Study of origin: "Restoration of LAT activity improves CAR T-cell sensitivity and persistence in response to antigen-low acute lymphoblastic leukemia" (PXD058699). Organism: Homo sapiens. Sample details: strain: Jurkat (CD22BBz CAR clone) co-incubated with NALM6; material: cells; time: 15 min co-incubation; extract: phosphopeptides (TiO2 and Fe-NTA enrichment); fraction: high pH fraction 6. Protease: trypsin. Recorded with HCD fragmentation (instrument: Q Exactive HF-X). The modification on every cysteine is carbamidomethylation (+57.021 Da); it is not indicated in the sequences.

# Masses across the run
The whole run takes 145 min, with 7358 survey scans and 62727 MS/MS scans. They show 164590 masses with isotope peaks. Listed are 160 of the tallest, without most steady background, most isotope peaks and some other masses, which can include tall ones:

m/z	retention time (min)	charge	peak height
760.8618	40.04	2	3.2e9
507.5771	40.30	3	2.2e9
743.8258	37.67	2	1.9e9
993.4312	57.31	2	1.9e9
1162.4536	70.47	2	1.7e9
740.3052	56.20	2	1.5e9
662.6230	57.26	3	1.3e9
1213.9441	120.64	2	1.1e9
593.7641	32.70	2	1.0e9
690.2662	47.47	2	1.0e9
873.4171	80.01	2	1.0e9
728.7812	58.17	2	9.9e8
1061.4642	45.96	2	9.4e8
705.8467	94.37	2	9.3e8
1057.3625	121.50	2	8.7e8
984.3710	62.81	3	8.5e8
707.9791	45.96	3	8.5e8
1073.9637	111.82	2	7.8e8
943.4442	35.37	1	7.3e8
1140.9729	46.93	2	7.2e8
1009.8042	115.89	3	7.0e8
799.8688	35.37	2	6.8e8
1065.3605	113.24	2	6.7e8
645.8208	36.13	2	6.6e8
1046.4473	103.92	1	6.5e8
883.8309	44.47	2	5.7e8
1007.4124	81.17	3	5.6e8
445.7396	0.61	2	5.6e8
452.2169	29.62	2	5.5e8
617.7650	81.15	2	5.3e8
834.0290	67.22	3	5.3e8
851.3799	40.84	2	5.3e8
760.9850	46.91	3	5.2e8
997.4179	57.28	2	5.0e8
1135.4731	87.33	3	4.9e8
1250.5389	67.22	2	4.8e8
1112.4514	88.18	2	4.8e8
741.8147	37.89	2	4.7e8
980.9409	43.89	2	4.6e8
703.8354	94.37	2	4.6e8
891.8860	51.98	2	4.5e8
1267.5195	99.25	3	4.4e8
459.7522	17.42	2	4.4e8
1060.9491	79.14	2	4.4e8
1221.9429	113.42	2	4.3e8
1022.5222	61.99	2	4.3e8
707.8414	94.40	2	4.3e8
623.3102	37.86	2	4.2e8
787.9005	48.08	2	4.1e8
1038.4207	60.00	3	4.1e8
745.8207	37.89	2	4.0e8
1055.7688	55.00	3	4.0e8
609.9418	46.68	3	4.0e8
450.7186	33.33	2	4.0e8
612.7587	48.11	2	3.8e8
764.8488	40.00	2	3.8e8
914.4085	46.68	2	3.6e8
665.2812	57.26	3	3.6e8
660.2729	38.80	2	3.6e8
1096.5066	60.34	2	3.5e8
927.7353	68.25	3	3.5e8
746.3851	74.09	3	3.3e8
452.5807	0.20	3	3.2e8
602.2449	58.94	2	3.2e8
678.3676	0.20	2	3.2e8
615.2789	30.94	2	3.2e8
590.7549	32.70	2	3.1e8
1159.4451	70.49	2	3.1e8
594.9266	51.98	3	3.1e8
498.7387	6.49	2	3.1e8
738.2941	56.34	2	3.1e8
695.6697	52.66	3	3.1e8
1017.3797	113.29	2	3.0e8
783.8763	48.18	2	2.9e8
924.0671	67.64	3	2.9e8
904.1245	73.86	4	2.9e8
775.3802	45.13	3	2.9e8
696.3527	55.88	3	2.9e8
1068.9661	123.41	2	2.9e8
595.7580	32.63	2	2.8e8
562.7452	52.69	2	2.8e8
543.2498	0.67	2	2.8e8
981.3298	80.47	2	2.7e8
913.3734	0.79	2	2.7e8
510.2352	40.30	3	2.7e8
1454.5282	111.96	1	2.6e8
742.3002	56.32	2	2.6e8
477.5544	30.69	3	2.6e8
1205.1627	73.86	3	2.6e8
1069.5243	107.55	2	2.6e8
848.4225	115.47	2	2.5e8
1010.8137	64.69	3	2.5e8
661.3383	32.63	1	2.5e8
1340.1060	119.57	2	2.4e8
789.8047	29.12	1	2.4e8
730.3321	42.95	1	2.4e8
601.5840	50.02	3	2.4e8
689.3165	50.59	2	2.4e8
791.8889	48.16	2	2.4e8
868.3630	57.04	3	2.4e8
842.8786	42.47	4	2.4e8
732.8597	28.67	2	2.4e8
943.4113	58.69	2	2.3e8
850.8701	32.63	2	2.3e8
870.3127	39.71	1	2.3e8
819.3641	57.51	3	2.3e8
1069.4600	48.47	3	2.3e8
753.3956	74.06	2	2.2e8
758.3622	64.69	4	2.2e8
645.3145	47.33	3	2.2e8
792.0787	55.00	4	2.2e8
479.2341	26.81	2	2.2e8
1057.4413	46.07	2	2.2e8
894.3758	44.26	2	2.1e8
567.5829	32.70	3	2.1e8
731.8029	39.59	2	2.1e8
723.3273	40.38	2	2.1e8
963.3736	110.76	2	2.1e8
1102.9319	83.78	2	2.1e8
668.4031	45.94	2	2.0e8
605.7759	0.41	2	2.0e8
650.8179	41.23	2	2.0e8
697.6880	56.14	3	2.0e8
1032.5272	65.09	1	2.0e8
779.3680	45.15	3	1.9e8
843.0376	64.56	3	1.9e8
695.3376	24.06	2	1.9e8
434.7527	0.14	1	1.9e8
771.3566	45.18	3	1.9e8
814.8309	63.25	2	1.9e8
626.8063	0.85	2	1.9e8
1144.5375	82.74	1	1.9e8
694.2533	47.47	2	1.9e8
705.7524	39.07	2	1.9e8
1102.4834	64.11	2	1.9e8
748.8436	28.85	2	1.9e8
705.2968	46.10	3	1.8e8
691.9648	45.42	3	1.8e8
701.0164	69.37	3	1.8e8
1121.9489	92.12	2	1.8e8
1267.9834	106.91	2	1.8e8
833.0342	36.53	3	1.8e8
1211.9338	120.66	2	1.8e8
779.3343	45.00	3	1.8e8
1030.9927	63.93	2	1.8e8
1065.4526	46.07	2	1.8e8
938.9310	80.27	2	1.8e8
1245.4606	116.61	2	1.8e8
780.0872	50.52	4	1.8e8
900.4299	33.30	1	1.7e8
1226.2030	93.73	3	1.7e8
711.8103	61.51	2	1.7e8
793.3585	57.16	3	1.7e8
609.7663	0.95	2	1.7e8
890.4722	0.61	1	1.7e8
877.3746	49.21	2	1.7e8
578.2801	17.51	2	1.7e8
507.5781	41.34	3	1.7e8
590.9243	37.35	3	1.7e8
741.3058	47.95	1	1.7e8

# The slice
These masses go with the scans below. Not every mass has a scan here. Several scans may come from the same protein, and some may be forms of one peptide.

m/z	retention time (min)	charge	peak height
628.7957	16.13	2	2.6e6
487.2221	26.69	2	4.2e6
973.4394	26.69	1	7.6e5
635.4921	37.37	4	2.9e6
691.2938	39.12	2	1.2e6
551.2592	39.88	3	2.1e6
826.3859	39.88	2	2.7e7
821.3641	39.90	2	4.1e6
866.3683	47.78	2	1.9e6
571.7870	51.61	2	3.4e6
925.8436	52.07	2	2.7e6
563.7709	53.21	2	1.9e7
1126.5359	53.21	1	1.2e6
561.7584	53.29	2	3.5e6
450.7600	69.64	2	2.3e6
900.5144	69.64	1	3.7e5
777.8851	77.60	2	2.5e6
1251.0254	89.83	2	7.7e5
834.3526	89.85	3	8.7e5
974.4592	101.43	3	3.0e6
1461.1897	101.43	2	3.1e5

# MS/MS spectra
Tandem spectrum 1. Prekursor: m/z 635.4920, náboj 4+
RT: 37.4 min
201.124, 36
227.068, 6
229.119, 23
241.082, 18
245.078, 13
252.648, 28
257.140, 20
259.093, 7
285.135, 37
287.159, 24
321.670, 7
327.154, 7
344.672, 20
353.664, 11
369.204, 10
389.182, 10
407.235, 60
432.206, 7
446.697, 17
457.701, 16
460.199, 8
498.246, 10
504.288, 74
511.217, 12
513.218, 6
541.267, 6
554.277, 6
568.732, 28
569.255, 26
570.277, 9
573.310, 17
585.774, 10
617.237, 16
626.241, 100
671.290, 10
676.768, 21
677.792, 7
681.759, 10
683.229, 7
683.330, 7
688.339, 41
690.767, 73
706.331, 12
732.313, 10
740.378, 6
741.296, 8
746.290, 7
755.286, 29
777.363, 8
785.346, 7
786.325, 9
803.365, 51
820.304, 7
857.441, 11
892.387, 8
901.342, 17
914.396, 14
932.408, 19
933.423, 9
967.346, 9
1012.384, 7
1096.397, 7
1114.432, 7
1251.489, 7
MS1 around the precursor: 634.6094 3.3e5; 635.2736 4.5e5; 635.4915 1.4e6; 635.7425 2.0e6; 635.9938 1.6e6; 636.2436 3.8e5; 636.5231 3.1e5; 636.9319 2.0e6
Proposed peptides:
1. HFFHHADEDDEEEDDS(+79.97)PPER(+6.02) (0.99)
Source protein: Inositol hexakisphosphate and diphosphoinositol-pentakisphosphate kinase 2 (PPIP5K2, O43314)
Interpreted peaks:
  227.07 internal DE-H2O
  241.08 internal EE-H2O
  245.08 internal DE
  252.65 y4++
  257.14 a2+
  259.09 internal EE
  285.14 b2+
  287.16 y5-H3PO4++
  344.67 y6-H3PO4++
  353.66 b5++
  389.18 b6++
  407.24 y3+
  432.21 b3+
  446.70 b7++
  504.29 y4+
  511.22 b8++
  568.73 b9++
  573.31 y5-H3PO4+
  617.24 b10-H2O++
  626.24 b10++
  671.29 y5+
  681.76 b11-H2O++
  688.34 y6-H3PO4+
  690.77 b11++
  746.29 b12-H2O++
  755.29 b12++
  777.36 b6+
  803.37 y7-H3PO4+
  892.39 b7+
  901.34 y7+
  932.41 y8-H3PO4+
  1012.38 y8-H2O+
  1251.49 b10+

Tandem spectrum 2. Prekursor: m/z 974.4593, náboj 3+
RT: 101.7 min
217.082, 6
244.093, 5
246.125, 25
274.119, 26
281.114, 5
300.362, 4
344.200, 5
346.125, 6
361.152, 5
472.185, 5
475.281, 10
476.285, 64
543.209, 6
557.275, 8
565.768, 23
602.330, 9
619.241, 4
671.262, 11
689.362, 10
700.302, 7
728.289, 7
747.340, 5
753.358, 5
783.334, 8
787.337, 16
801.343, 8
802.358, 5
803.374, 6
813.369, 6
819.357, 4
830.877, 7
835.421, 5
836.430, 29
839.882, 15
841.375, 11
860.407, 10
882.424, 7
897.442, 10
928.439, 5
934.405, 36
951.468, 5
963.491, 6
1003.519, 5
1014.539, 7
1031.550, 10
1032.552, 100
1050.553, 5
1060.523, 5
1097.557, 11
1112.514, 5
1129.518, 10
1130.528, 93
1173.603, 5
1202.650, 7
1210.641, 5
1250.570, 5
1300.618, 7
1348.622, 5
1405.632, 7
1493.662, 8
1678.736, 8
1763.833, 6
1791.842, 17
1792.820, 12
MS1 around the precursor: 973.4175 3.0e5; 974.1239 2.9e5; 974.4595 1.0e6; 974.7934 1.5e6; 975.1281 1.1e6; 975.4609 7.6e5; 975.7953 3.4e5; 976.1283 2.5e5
Proposed peptides:
1. SWSEESLK(+4.03)PSDNEQGLPVFSGS(+79.97)PPMK(+4.03) (0.99)
Source protein: BCL-6 corepressor (BCOR, Q6W2J9)
Interpreted peaks:
  217.08 internal SE
  244.09 internal NE
  246.13 a2+
  274.12 b2+
  344.20 internal PVF
  346.13 internal SEE
  361.15 b3+
  472.19 b4-H2O+
  476.29 y4+
  543.21 internal PSDNE
  565.77 y10++
  602.33 y6-H3PO4+
  619.24 b5+
  671.26 internal PSDNEQ
  689.36 y7-H3PO4+
  700.30 y6+
  747.34 b13++
  787.34 y7+
  801.34 b7-H2O+
  802.36 b14-H2O++
  819.36 b7+
  830.88 b15-H2O++
  836.43 y8-H3PO4+
  839.88 b15++
  934.41 y8+
  951.47 b8+
  1032.55 y10-H3PO4+
  1112.51 y10-H2O+
  1130.53 y10+
  1202.65 y12-H3PO4+
  1250.57 b11+
  1300.62 y12+
  1493.66 b13+
  1678.74 b15+
  1763.83 a16+
  1791.84 b16+

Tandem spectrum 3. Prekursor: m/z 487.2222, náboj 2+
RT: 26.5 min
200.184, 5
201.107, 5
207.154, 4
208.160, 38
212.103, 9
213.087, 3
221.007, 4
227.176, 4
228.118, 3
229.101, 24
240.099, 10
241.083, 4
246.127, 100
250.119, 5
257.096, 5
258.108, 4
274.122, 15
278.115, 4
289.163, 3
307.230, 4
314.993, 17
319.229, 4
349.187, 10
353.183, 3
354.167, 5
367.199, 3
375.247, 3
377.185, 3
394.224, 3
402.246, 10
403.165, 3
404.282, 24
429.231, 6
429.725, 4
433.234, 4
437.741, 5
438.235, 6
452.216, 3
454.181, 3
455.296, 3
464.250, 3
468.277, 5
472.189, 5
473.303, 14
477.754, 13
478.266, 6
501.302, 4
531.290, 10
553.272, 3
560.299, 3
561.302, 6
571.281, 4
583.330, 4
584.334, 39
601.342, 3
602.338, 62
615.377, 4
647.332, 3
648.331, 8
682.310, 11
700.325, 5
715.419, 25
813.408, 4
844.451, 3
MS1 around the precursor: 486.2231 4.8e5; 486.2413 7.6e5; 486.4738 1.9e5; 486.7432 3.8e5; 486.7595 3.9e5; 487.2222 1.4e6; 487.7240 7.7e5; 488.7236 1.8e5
Proposed peptides:
1. CLES(+79.97)PVGK(+4.03) (0.99)
Source protein: Isoform 2 of Casein kinase I isoform alpha (CSNK1A1, P48729-2)
Interpreted peaks:
  208.16 y2+
  246.13 a2+
  274.12 b2+
  307.23 y3+
  403.17 b3+
  404.28 y4+
  438.24 precursor-H3PO4++
  472.19 b4-H3PO4+
  473.30 y5-H3PO4+
  553.27 y5-H2O+
  571.28 y5+
  682.31 y6-H2O+
  700.33 y6+
  813.41 y7+

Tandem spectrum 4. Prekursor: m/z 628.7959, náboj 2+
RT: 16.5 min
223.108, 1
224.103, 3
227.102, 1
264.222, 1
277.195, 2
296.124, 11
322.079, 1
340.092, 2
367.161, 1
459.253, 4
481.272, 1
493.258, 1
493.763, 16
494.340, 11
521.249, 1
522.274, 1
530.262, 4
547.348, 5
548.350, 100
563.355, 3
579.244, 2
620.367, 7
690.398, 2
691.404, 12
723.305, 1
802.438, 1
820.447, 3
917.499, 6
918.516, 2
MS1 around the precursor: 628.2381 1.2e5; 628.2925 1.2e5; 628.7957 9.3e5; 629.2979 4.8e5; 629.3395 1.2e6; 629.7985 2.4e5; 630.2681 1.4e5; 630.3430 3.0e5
Proposed peptides:
1. ATS(+79.97)PEAGGGGGALK(+4.03) (0.95)
Source protein: Mitogen-activated protein kinase kinase kinase 1 (MAP3K1, Q13233)
Interpreted peaks:
  264.22 y2+
  322.08 b3-H2O+
  340.09 b3+
  459.25 y11++
  493.76 y12-H3PO4++
  620.37 y8+
  691.40 y9+
  802.44 y10-H2O+
  820.45 y10+
  917.50 y11+

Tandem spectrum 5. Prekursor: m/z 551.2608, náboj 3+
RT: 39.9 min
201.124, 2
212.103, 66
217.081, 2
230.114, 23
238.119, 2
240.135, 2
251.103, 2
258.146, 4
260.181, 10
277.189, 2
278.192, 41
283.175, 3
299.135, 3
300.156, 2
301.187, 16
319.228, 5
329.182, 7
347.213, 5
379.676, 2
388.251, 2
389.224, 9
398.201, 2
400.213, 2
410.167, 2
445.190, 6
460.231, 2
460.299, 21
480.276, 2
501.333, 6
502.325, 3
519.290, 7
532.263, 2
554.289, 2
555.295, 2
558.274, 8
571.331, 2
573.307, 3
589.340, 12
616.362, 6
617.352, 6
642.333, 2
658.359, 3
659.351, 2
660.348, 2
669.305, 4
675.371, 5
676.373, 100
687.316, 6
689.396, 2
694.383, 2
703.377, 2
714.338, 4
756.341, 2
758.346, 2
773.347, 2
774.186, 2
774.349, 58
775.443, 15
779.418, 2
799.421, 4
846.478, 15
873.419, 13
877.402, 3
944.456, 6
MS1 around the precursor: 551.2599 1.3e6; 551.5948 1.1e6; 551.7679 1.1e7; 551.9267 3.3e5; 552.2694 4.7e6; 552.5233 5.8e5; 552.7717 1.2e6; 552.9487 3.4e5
Proposed peptides:
1. R(+6.02)PEPSSDYDLS(+79.97)PAK(+4.03) (0.90)
Source protein: BCL-6 corepressor (BCOR, Q6W2J9)
Interpreted peaks:
  260.18 b2+
  300.16 y5++
  319.23 y3+
  379.68 b7-NH3++
  388.25 y4-H3PO4+
  389.22 b3+
  501.33 y5-H3PO4+
  555.30 b5-H2O+
  573.31 b5+
  616.36 y6-H3PO4+
  642.33 b6-H2O+
  660.35 b6+
  714.34 y6+
  758.35 b7-NH3+
  779.42 y7-H3PO4+
  877.40 y7+

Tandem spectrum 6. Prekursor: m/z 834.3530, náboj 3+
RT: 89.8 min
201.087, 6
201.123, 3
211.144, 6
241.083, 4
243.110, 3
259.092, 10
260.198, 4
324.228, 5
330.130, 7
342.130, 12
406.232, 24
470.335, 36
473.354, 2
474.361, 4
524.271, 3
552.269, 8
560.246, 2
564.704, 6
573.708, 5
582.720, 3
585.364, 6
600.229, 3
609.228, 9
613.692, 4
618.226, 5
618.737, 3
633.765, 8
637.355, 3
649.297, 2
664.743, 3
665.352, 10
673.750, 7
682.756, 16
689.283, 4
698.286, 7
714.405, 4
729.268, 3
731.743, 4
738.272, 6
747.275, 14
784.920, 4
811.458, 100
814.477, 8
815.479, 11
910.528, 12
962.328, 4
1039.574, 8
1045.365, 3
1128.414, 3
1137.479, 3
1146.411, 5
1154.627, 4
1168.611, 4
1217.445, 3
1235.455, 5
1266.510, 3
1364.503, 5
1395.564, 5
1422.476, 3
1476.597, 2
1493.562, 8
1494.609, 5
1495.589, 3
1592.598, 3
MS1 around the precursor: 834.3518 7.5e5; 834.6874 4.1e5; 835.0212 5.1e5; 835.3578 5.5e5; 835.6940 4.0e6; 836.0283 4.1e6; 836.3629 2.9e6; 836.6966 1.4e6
Proposed peptides:
1. VSGDS(+79.97)S(+79.97)HTETTAEEVPEDPLLK (0.15)
2. VS(+79.97)GDS(+79.97)SHTETTAEEVPEDPLLK (0.15)
3. VS(+79.97)GDSS(+79.97)HTETTAEEVPEDPLLK (0.10)
4. VSGDS(+79.97)SHT(+79.97)ETTAEEVPEDPLLK (0.10)
The doubt is over which residue is modified.
Source protein: BCL-6 corepressor (BCOR, Q6W2J9), if the peptide is right
Interpreted peaks under the best match:
  201.09 internal AE
  211.14 internal PL
  241.08 internal EE-H2O
  259.09 internal EE
  260.20 y2+
  324.23 internal PLL
  330.13 internal AEE
  342.13 internal PED
  406.23 y7++
  470.34 y4+
  552.27 internal PEDPL
  582.72 b11-H3PO4++
  585.36 y5+
  665.35 internal PEDPLL
  682.76 b13-H3PO4++
  714.41 y6+
  731.74 b13++
  747.28 b14-H3PO4++
  811.46 y7+
  910.53 y8+
  962.33 b9-H3PO4+
  1039.57 y9+
  1168.61 y10+
  1235.46 b12-H3PO4+
  1364.50 b13-H3PO4+

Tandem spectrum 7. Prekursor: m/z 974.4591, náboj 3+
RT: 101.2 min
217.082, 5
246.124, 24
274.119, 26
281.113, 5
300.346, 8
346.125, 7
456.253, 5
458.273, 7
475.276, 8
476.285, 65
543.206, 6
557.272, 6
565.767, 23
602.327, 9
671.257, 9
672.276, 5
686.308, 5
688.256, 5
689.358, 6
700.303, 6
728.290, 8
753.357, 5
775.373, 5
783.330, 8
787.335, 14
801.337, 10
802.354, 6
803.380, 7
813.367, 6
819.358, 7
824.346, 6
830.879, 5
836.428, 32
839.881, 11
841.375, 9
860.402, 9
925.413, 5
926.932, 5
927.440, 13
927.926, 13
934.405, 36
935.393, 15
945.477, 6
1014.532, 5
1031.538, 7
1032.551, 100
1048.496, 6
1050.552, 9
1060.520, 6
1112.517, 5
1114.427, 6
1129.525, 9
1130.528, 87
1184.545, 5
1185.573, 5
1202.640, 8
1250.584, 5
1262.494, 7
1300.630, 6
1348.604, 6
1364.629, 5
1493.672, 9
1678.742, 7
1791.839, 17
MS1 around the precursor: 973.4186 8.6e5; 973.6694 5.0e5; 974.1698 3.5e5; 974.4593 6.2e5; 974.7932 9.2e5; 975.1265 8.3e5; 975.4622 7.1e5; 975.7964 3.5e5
The same precursor as scan 2 and at about the same time. Shared peaks include that scan's b16+, y4+, y6+, y7+, y8+, y10+, y10++ and y12+.
Proposed peptides:
1. SWSEESLK(+4.03)PSDNEQGLPVFSGS(+79.97)PPMK(+4.03) (0.90)
Source protein: BCL-6 corepressor (BCOR, Q6W2J9)
Interpreted peaks:
  217.08 internal SE
  246.12 a2+
  274.12 b2+
  346.13 internal SEE
  458.27 y4-H2O+
  476.29 y4+
  543.21 internal PSDNE
  565.77 y10++
  602.33 y6-H3PO4+
  688.26 b6-H2O+
  689.36 y7-H3PO4+
  700.30 y6+
  787.34 y7+
  801.34 b7-H2O+
  819.36 b7+
  830.88 b15-H2O++
  836.43 y8-H3PO4+
  839.88 b15++
  934.41 y8+
  1032.55 y10-H3PO4+
  1112.52 y10-H2O+
  1130.53 y10+
  1250.58 b11+
  1300.63 y12+
  1364.63 b12+
  1493.67 b13+
  1678.74 b15+
  1791.84 b16+

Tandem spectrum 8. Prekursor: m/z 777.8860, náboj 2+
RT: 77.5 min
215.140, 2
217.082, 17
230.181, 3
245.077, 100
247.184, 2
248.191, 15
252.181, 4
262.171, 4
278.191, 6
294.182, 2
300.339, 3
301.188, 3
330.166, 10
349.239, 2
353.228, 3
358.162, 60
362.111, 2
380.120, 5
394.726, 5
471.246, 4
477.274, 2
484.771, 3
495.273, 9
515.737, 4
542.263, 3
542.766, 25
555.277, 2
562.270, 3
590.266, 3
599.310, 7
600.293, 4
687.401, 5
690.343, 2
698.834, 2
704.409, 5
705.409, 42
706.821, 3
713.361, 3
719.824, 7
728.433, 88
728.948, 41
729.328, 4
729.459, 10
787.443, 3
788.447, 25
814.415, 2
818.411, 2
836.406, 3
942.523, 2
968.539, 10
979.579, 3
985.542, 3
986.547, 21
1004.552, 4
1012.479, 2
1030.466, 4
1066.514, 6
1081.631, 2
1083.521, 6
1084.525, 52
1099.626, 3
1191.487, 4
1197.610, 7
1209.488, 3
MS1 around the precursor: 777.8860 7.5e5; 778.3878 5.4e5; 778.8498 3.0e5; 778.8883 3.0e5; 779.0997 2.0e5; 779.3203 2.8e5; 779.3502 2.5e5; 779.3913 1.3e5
Proposed peptides:
1. DEILPTT(+79.97)PISEQK(+4.03) (0.80)
Source protein: Small ribosomal subunit protein uS3 (RPS3, P23396), if the peptide is right
Interpreted peaks:
  217.08 a2+
  245.08 b2+
  262.17 y2-NH3+
  330.17 a3+
  358.16 b3+
  362.11 internal PTT(+79.97)-H2O
  380.12 internal PTT(+79.97)
  394.73 y7-H3PO4++
  471.25 b4+
  495.27 y4+
  542.77 y9++
  555.28 internal PISEQ
  599.31 y10++
  687.40 y6-H2O+
  705.41 y6+
  788.45 y7-H3PO4+
  986.55 y9-H3PO4+
  1066.51 y9-H2O+
  1084.53 y9+
  1099.63 y10-H3PO4+
  1197.61 y10+

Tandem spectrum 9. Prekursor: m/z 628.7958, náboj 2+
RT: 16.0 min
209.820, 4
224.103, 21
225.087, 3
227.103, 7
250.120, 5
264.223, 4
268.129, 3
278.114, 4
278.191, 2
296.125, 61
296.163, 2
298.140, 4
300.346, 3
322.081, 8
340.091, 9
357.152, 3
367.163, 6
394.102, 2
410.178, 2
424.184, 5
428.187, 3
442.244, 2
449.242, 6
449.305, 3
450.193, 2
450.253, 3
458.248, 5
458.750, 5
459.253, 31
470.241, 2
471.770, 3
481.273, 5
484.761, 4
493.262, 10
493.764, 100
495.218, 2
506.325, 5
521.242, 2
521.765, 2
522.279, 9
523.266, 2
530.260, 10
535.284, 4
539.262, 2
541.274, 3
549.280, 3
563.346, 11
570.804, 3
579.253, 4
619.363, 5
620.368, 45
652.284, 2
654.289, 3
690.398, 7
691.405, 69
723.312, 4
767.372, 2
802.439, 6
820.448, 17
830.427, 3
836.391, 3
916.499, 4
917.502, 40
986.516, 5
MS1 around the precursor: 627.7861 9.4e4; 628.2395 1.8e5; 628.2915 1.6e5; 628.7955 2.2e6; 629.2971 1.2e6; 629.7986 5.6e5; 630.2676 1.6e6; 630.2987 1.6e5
The same precursor as scan 4 and at about the same time. The peaks in common include that scan's b3+, y2+, y8+, y9+, y10+, y11+ and y11++.
Proposed peptides:
1. ATS(+79.97)PEAGGGGGALK(+4.03) (0.98)
Source protein: Mitogen-activated protein kinase kinase kinase 1 (MAP3K1, Q13233)
Interpreted peaks:
  227.10 internal PE
  264.22 y2+
  298.14 internal PEA
  322.08 b3-H2O+
  340.09 b3+
  394.10 internal S(+79.97)PE
  449.31 y5+
  450.25 y11-H2O++
  459.25 y11++
  493.76 y12-H3PO4++
  506.33 y6+
  563.35 y7+
  620.37 y8+
  691.41 y9+
  802.44 y10-H2O+
  820.45 y10+
  917.50 y11+
  986.52 y12-H3PO4+

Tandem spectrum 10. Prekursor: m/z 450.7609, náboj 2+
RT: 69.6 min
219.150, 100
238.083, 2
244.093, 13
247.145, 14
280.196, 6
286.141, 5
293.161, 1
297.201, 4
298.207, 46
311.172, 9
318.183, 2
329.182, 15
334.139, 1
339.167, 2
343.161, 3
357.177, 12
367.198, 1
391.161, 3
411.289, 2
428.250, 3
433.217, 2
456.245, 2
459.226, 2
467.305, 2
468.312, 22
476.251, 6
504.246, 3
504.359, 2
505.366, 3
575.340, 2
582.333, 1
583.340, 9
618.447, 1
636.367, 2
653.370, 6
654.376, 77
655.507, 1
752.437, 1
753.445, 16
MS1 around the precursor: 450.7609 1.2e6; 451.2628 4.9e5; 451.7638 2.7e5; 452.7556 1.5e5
Proposed peptides:
1. FVADGIFK(+4.03) (0.99)
Source protein: Small ribosomal subunit protein uS3 (RPS3, P23396)
Interpreted peaks:
  219.15 a2+
  244.09 internal ADG
  247.15 b2+
  280.20 y2-H2O+
  286.14 internal VAD
  298.21 y2+
  318.18 b3+
  343.16 internal VADG
  357.18 internal ADGI
  411.29 y3+
  468.31 y4+
  583.34 y5+
  636.37 y6-H2O+
  654.38 y6+
  753.45 y7+

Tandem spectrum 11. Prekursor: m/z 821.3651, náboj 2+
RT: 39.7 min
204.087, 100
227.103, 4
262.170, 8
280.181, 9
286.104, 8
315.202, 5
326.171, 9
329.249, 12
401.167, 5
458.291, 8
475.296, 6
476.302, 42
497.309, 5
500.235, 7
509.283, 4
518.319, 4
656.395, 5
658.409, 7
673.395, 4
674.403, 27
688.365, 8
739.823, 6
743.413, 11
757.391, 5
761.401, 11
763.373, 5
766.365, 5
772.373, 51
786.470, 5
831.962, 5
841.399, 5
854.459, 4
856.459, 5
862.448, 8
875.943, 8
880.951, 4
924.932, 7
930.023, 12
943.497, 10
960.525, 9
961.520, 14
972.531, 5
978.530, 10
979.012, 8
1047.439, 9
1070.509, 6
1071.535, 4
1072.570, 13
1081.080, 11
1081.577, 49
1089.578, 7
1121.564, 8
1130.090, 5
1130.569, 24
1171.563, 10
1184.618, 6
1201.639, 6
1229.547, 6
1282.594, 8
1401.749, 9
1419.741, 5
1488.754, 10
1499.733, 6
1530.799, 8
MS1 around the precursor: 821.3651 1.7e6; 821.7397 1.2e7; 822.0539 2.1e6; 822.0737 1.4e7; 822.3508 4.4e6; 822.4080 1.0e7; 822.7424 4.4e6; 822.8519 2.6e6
Proposed peptides:
1. RPEPSSDYDLS(+79.97)PAK (0.35)
Source protein: BCL-6 corepressor (BCOR, Q6W2J9), if the peptide is right
Interpreted peaks:
  315.20 y3+
  497.31 y5-H3PO4+
  772.37 precursor-H3PO4++
  1047.44 b9+
  1229.55 b11-H3PO4+

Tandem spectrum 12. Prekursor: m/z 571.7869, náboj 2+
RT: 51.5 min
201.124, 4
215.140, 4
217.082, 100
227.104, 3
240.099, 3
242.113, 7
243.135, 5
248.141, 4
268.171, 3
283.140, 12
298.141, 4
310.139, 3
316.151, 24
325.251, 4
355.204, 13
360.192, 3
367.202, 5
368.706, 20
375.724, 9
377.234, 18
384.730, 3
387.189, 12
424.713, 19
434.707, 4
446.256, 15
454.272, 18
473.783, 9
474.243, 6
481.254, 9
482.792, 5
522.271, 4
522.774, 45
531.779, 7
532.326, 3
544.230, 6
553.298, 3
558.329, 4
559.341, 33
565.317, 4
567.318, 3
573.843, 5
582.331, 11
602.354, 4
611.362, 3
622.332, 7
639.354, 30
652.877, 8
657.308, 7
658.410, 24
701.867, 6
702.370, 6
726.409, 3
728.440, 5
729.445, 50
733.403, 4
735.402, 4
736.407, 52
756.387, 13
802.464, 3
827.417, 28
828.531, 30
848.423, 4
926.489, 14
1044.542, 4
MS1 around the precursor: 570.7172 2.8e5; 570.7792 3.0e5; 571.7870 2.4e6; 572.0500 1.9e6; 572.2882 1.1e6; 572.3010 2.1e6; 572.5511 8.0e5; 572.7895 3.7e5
Proposed peptides:
1. SEVAVLS(+79.97)PEK(+4.03) (0.99)
Source protein: Mitogen-activated protein kinase kinase kinase 1 (MAP3K1, Q13233)
Interpreted peaks:
  217.08 b2+
  227.10 internal PE
  298.14 b3-H2O+
  316.15 b3+
  377.23 y3+
  387.19 b4+
  446.26 y4-H3PO4+
  544.23 y4+
  559.34 y5-H3PO4+
  657.31 y5+
  658.41 y6-H3PO4+
  729.45 y7-H3PO4+
  756.39 y6+
  827.42 y7+
  926.49 y8+

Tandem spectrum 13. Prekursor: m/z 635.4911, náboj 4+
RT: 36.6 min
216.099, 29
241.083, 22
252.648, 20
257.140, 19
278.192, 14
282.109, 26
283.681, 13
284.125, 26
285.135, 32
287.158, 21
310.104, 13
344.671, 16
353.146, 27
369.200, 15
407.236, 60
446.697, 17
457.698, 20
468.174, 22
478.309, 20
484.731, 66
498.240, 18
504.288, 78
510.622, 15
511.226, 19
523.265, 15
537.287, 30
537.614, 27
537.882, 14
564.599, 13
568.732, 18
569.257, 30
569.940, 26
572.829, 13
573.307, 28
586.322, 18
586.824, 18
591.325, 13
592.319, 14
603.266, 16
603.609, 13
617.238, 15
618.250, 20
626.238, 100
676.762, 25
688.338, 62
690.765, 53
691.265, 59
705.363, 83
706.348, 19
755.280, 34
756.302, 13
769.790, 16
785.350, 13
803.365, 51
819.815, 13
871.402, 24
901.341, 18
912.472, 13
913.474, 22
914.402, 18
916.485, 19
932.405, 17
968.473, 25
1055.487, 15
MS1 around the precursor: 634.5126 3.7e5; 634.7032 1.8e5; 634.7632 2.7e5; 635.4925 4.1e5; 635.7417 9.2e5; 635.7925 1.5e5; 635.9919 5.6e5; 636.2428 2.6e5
The same precursor as scan 1. Recurring here: that scan's b2+, b7++, b9++, b11++, y3+, y4+, y4++ and y7+.
Proposed peptides:
1. HFFHHADEDDEEEDDS(+79.97)PPER(+6.02) (0.99)
Source protein: Inositol hexakisphosphate and diphosphoinositol-pentakisphosphate kinase 2 (PPIP5K2, O43314)
Interpreted peaks:
  252.65 y4++
  257.14 a2+
  285.14 b2+
  287.16 y5-H3PO4++
  344.67 y6-H3PO4++
  407.24 y3+
  446.70 b7++
  504.29 y4+
  568.73 b9++
  573.31 y5-H3PO4+
  617.24 b10-H2O++
  688.34 y6-H3PO4+
  690.77 b11++
  691.27 b11++ isotope
  803.37 y7-H3PO4+
  819.82 b13++
  901.34 y7+
  932.41 y8-H3PO4+

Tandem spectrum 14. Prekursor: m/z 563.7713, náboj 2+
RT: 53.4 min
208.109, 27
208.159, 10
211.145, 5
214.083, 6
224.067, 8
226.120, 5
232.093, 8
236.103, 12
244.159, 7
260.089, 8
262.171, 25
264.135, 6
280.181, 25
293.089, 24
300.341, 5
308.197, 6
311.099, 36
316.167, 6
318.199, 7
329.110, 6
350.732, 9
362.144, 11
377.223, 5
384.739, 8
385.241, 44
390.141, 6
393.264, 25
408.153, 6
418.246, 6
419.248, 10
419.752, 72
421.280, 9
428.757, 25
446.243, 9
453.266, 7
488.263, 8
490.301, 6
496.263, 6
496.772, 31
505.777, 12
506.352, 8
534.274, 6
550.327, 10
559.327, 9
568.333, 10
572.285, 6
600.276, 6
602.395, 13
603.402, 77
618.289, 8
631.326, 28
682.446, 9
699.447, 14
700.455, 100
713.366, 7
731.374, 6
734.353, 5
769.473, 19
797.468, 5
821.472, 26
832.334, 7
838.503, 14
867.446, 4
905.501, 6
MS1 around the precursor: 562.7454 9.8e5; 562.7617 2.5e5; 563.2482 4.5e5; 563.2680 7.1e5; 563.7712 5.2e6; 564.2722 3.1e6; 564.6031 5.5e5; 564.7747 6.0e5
Proposed peptides:
1. DGSS(+79.97)PPLLEK(+4.03) (0.99)
Source protein: BCL-6 corepressor (BCOR, Q6W2J9)
Interpreted peaks:
  211.15 internal PL
  232.09 a3+
  260.09 b3+
  262.17 y2-H2O+
  280.18 y2+
  308.20 internal PPL
  329.11 b4-H3PO4+
  350.73 y6++
  385.24 y7-H3PO4++
  393.26 y3+
  421.28 internal PPLL
  428.76 y8-H3PO4++
  506.35 y4+
  550.33 internal PPLLE
  603.40 y5+
  682.45 y6-H2O+
  700.46 y6+
  769.47 y7-H3PO4+
  867.45 y7+

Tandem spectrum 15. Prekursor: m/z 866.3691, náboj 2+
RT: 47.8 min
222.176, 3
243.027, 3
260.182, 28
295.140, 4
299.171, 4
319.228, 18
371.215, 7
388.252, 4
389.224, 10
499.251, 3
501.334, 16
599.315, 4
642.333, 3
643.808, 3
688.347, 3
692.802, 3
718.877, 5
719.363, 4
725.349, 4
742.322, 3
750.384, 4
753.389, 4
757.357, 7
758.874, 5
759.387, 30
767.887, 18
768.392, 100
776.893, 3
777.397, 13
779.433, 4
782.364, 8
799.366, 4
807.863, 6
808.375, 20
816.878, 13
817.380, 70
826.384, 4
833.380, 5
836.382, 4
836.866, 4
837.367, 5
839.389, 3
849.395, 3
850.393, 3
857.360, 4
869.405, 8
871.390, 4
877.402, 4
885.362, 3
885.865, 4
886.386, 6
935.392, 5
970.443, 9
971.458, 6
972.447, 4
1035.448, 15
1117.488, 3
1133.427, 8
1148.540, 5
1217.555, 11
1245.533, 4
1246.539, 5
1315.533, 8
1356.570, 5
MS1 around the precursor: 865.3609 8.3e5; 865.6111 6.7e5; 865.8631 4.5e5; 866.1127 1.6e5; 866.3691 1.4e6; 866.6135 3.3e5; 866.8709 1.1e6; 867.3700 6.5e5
Compared with scan 5, the neutral mass is about 79.96 Da heavier. The peaks in common include scan 5's b2+, b3+, y3+ and y7+.
Proposed peptides:
1. R(+6.02)PEPSS(+79.97)DYDLS(+79.97)PAK(+4.03) (0.60)
2. R(+6.02)PEPS(+79.97)SDYDLS(+79.97)PAK(+4.03) (0.40)
The doubt is over which residue is modified.
Source protein: BCL-6 corepressor (BCOR, Q6W2J9)
Interpreted peaks under the best match:
  222.18 y2+
  260.18 b2+
  319.23 y3+
  371.22 b3-H2O+
  388.25 y4-H3PO4+
  389.22 b3+
  501.33 y5-H3PO4+
  599.32 y5+
  642.33 b6-H3PO4+
  742.32 b13-H3PO4++
  757.36 b7-H3PO4+
  779.43 y7-H3PO4+
  817.38 precursor-H3PO4++
  857.36 precursor-H2O++
  877.40 y7+
  1035.45 b9-H3PO4+
  1133.43 b9+
  1148.54 b10-H3PO4+
  1245.53 y11-H3PO4+
  1246.54 y11-H3PO4+ isotope
  1315.53 b11-H3PO4+

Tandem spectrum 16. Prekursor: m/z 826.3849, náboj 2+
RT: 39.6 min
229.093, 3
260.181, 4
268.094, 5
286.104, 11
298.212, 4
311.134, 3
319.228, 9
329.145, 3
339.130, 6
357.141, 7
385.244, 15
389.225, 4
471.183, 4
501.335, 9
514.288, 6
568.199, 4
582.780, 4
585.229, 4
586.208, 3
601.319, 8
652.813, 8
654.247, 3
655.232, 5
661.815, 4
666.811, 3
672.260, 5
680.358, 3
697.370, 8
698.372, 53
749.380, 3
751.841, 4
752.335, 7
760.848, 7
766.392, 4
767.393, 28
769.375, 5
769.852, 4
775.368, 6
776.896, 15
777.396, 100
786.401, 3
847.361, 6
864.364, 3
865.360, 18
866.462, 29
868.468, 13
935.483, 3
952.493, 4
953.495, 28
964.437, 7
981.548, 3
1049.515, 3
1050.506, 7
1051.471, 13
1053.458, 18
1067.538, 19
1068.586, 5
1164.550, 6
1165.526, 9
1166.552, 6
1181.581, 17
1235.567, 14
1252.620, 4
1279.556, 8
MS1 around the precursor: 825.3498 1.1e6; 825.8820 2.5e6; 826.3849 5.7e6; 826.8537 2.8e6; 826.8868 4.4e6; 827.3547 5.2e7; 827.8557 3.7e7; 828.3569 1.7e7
The same neutral mass as scan 5, at another charge and at about the same time. The peaks in common include scan 5's b2+, b3+ and y3+.
Proposed peptides:
1. R(+6.02)PEPSSDYDLS(+79.97)PAK(+4.03) (0.80)
Source protein: BCL-6 corepressor (BCOR, Q6W2J9), if the peptide is right
Interpreted peaks:
  260.18 b2+
  319.23 y3+
  389.23 b3+
  501.34 y5-H3PO4+
  666.81 b12-H3PO4++
  775.37 b7+
  777.40 precursor-H3PO4++
  1053.46 b9+
  1166.55 b10+
  1235.57 b11-H3PO4+

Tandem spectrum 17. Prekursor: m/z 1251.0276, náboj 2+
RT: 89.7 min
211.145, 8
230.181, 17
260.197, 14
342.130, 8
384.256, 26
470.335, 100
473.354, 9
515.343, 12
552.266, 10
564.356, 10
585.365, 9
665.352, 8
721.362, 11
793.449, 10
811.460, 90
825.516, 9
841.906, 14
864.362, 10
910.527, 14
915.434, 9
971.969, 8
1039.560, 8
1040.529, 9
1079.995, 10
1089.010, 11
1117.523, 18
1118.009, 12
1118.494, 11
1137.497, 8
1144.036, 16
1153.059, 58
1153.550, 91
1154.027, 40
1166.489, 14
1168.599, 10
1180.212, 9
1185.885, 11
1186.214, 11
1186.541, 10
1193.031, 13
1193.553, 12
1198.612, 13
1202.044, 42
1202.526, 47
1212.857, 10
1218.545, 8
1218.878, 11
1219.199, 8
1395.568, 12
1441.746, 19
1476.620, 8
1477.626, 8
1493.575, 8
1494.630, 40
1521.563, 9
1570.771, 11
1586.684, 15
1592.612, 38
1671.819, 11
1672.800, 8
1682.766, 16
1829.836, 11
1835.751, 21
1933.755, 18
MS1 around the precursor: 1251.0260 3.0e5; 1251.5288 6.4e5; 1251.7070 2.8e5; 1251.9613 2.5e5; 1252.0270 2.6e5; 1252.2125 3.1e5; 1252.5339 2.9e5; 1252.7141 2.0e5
Proposed peptides:
1. VSGDS(+79.97)S(+79.97)HTETTAEEVPEDPLLK (0.30)
2. VS(+79.97)GDS(+79.97)SHTETTAEEVPEDPLLK (0.25)
3. VS(+79.97)GDSS(+79.97)HTETTAEEVPEDPLLK (0.25)
The doubt is over which residue is modified.
Source protein: BCL-6 corepressor (BCOR, Q6W2J9), if the peptide is right
Interpreted peaks under the best match:
  260.20 y2+
  342.13 internal PED
  470.34 y4+
  552.27 internal PEDPL
  585.37 y5+
  665.35 internal PEDPLL
  721.36 y13++
  793.45 y7-H2O+
  811.46 y7+
  910.53 y8+
  1039.56 y9+
  1168.60 y10+
  1202.04 precursor-H3PO4++
  1441.75 y13+
  1570.77 y14+
  1592.61 b15-H3PO4+
  1671.82 y15+
  1933.76 b18-H3PO4+

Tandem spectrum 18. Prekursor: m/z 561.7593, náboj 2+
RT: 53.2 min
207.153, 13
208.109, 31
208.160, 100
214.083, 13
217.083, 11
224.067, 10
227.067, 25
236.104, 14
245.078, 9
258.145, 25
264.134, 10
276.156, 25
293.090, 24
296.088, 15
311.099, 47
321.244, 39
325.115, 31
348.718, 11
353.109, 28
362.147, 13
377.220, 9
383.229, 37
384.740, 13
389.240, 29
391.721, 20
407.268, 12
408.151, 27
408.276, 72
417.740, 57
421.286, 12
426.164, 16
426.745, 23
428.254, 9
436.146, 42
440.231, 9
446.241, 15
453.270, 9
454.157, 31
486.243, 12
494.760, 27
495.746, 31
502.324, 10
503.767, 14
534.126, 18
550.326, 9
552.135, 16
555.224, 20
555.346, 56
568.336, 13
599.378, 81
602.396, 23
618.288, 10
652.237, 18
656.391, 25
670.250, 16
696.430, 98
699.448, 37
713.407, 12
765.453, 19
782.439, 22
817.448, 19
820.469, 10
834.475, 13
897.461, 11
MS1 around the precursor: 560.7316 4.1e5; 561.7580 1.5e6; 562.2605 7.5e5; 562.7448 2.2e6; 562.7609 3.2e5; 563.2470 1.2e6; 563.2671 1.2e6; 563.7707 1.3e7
Against scan 14, this peptide measures about 4.02 Da lighter. Moved by the same mass: scan 14's y2+ to 276.16, y3+ to 389.24, y4+ to 502.32, y5+ to 599.38, y6+ to 696.43.
Proposed peptides:
1. DGSS(+79.97)PPLLEK (0.98)
Source protein: BCL-6 corepressor (BCOR, Q6W2J9)
Interpreted peaks:
  258.15 y2-H2O+
  276.16 y2+
  348.72 y6++
  383.23 y7-H3PO4++
  389.24 y3+
  426.16 b5-H3PO4+
  426.75 y8-H3PO4++
  453.27 internal PLLE
  502.32 y4+
  550.33 internal PPLLE
  599.38 y5+
  696.43 y6+
  765.45 y7-H3PO4+

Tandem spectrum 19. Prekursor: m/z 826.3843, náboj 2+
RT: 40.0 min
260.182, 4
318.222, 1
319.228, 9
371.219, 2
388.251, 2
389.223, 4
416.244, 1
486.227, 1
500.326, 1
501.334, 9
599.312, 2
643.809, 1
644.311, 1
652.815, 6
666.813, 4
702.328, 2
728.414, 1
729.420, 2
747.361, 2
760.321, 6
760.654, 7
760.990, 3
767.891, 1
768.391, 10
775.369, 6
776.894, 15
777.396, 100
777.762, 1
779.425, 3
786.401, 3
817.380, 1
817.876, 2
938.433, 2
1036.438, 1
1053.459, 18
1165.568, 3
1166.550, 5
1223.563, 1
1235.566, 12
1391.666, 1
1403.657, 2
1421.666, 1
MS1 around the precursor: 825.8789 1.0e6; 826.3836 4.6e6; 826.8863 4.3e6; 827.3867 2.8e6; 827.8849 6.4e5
The same neutral mass as scan 5, at another charge and at about the same time. Recurring here: that scan's b2+, b3+ and y3+.
Proposed peptides:
1. R(+6.02)PEPSSDYDLS(+79.97)PAK(+4.03) (0.99)
Source protein: BCL-6 corepressor (BCOR, Q6W2J9)
Interpreted peaks:
  260.18 b2+
  319.23 y3+
  388.25 y4-H3PO4+
  389.22 b3+
  486.23 y4+
  501.33 y5-H3PO4+
  599.31 y5+
  666.81 b12-H3PO4++
  702.33 b13-H3PO4++
  775.37 b7+
  777.40 precursor-H3PO4++
  779.43 y7-H3PO4+
  817.38 precursor-H2O++
  817.88 precursor-NH3++
  938.43 b8+
  1036.44 b9-NH3+
  1053.46 b9+
  1165.57 y11-H3PO4+
  1166.55 b10+
  1235.57 b11-H3PO4+
  1391.67 y13-H3PO4+
  1403.66 b13-H3PO4+

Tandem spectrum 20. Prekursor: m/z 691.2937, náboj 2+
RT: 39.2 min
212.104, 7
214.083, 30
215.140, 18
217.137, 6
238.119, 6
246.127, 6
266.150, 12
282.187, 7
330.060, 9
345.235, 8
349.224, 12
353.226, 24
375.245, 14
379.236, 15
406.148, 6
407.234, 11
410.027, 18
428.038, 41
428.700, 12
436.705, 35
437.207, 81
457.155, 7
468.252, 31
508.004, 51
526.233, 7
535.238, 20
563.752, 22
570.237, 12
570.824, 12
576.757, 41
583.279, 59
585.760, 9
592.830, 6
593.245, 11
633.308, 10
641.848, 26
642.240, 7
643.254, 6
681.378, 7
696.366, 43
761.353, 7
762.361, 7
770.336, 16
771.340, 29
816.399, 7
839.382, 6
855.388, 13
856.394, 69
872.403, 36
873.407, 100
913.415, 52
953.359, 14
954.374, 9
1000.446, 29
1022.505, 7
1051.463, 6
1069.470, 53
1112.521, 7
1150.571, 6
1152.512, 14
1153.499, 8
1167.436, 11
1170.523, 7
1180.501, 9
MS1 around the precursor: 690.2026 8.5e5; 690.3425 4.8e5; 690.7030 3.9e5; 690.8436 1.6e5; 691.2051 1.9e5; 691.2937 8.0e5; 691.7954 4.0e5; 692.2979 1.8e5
Proposed peptides:
1. LTS(+79.97)SGCIDDATR(+6.02) (0.98)
Source protein: Inositol hexakisphosphate and diphosphoinositol-pentakisphosphate kinase 2 (PPIP5K2, O43314)
Interpreted peaks:
  215.14 b2+
  282.19 y2+
  353.23 y3+
  428.70 y7++
  468.25 y4+
  535.24 y10-H3PO4++
  583.28 y5+
  585.76 y11-H3PO4++
  696.37 y6+
  856.39 y7+
  913.42 y8+
  1000.45 y9+
  1069.47 y10-H3PO4+
  1167.44 y10+
  1170.52 y11-H3PO4+

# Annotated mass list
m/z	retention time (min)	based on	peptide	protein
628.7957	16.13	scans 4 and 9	ATS(+79.97)PEAGGGGGALK(+4.03)	MAP3K1
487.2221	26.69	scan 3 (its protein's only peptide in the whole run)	CLES(+79.97)PVGK(+4.03)	CSNK1A1 (rests on one peptide)
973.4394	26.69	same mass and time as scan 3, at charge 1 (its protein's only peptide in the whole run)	CLES(+79.97)PVGK(+4.03)	CSNK1A1 (rests on one peptide)
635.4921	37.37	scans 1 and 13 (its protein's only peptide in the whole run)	HFFHHADEDDEEEDDS(+79.97)PPER(+6.02)	PPIP5K2 (rests on one peptide)
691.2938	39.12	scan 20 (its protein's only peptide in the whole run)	LTS(+79.97)SGCIDDATR(+6.02)	PPIP5K2 (rests on one peptide)
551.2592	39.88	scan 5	R(+6.02)PEPSSDYDLS(+79.97)PAK(+4.03)	BCOR
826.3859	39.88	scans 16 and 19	R(+6.02)PEPSSDYDLS(+79.97)PAK(+4.03)	BCOR
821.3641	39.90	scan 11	RPEPSSDYDLS(+79.97)PAK (only a guess)	BCOR, if the peptide is right
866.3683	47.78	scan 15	R(+6.02)PEPSS(+79.97)DYDLS(+79.97)PAK(+4.03) (site uncertain)	BCOR
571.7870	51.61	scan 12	SEVAVLS(+79.97)PEK(+4.03)	MAP3K1
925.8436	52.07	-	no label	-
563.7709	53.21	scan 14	DGSS(+79.97)PPLLEK(+4.03)	BCOR
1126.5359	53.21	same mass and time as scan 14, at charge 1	DGSS(+79.97)PPLLEK(+4.03)	BCOR
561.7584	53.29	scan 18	DGSS(+79.97)PPLLEK	BCOR
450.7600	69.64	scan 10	FVADGIFK(+4.03)	RPS3
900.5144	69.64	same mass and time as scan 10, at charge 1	FVADGIFK(+4.03)	RPS3
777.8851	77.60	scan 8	DEILPTT(+79.97)PISEQK(+4.03) (uncertain)	RPS3, if the peptide is right
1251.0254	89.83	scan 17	VSGDS(+79.97)S(+79.97)HTETTAEEVPEDPLLK (only a guess)	BCOR, if the peptide is right
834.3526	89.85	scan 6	VSGDS(+79.97)S(+79.97)HTETTAEEVPEDPLLK (only a guess)	BCOR, if the peptide is right
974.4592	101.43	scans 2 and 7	SWSEESLK(+4.03)PSDNEQGLPVFSGS(+79.97)PPMK(+4.03)	BCOR
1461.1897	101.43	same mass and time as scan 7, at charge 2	SWSEESLK(+4.03)PSDNEQGLPVFSGS(+79.97)PPMK(+4.03)	BCOR

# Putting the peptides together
- Scans 1, 13 and 20: 2 peptides of Inositol hexakisphosphate and diphosphoinositol-pentakisphosphate kinase 2 (PPIP5K2, O43314). These scans cover residues 23-42 and 1089-1100 of its 1243 residues.
- Scans 2, 5, 7, 14, 15, 18 and 19: 3 peptides of BCL-6 corepressor (BCOR, Q6W2J9). These scans cover residues 420-429, 1269-1294 and 1400-1413 of its 1755 residues. Scans 6, 11, 16 and 17 may belong here too.
- Scans 4, 9 and 12: 2 peptides of Mitogen-activated protein kinase kinase kinase 1 (MAP3K1, Q13233). These scans cover residues 19-32 and 1151-1160 of its 1512 residues.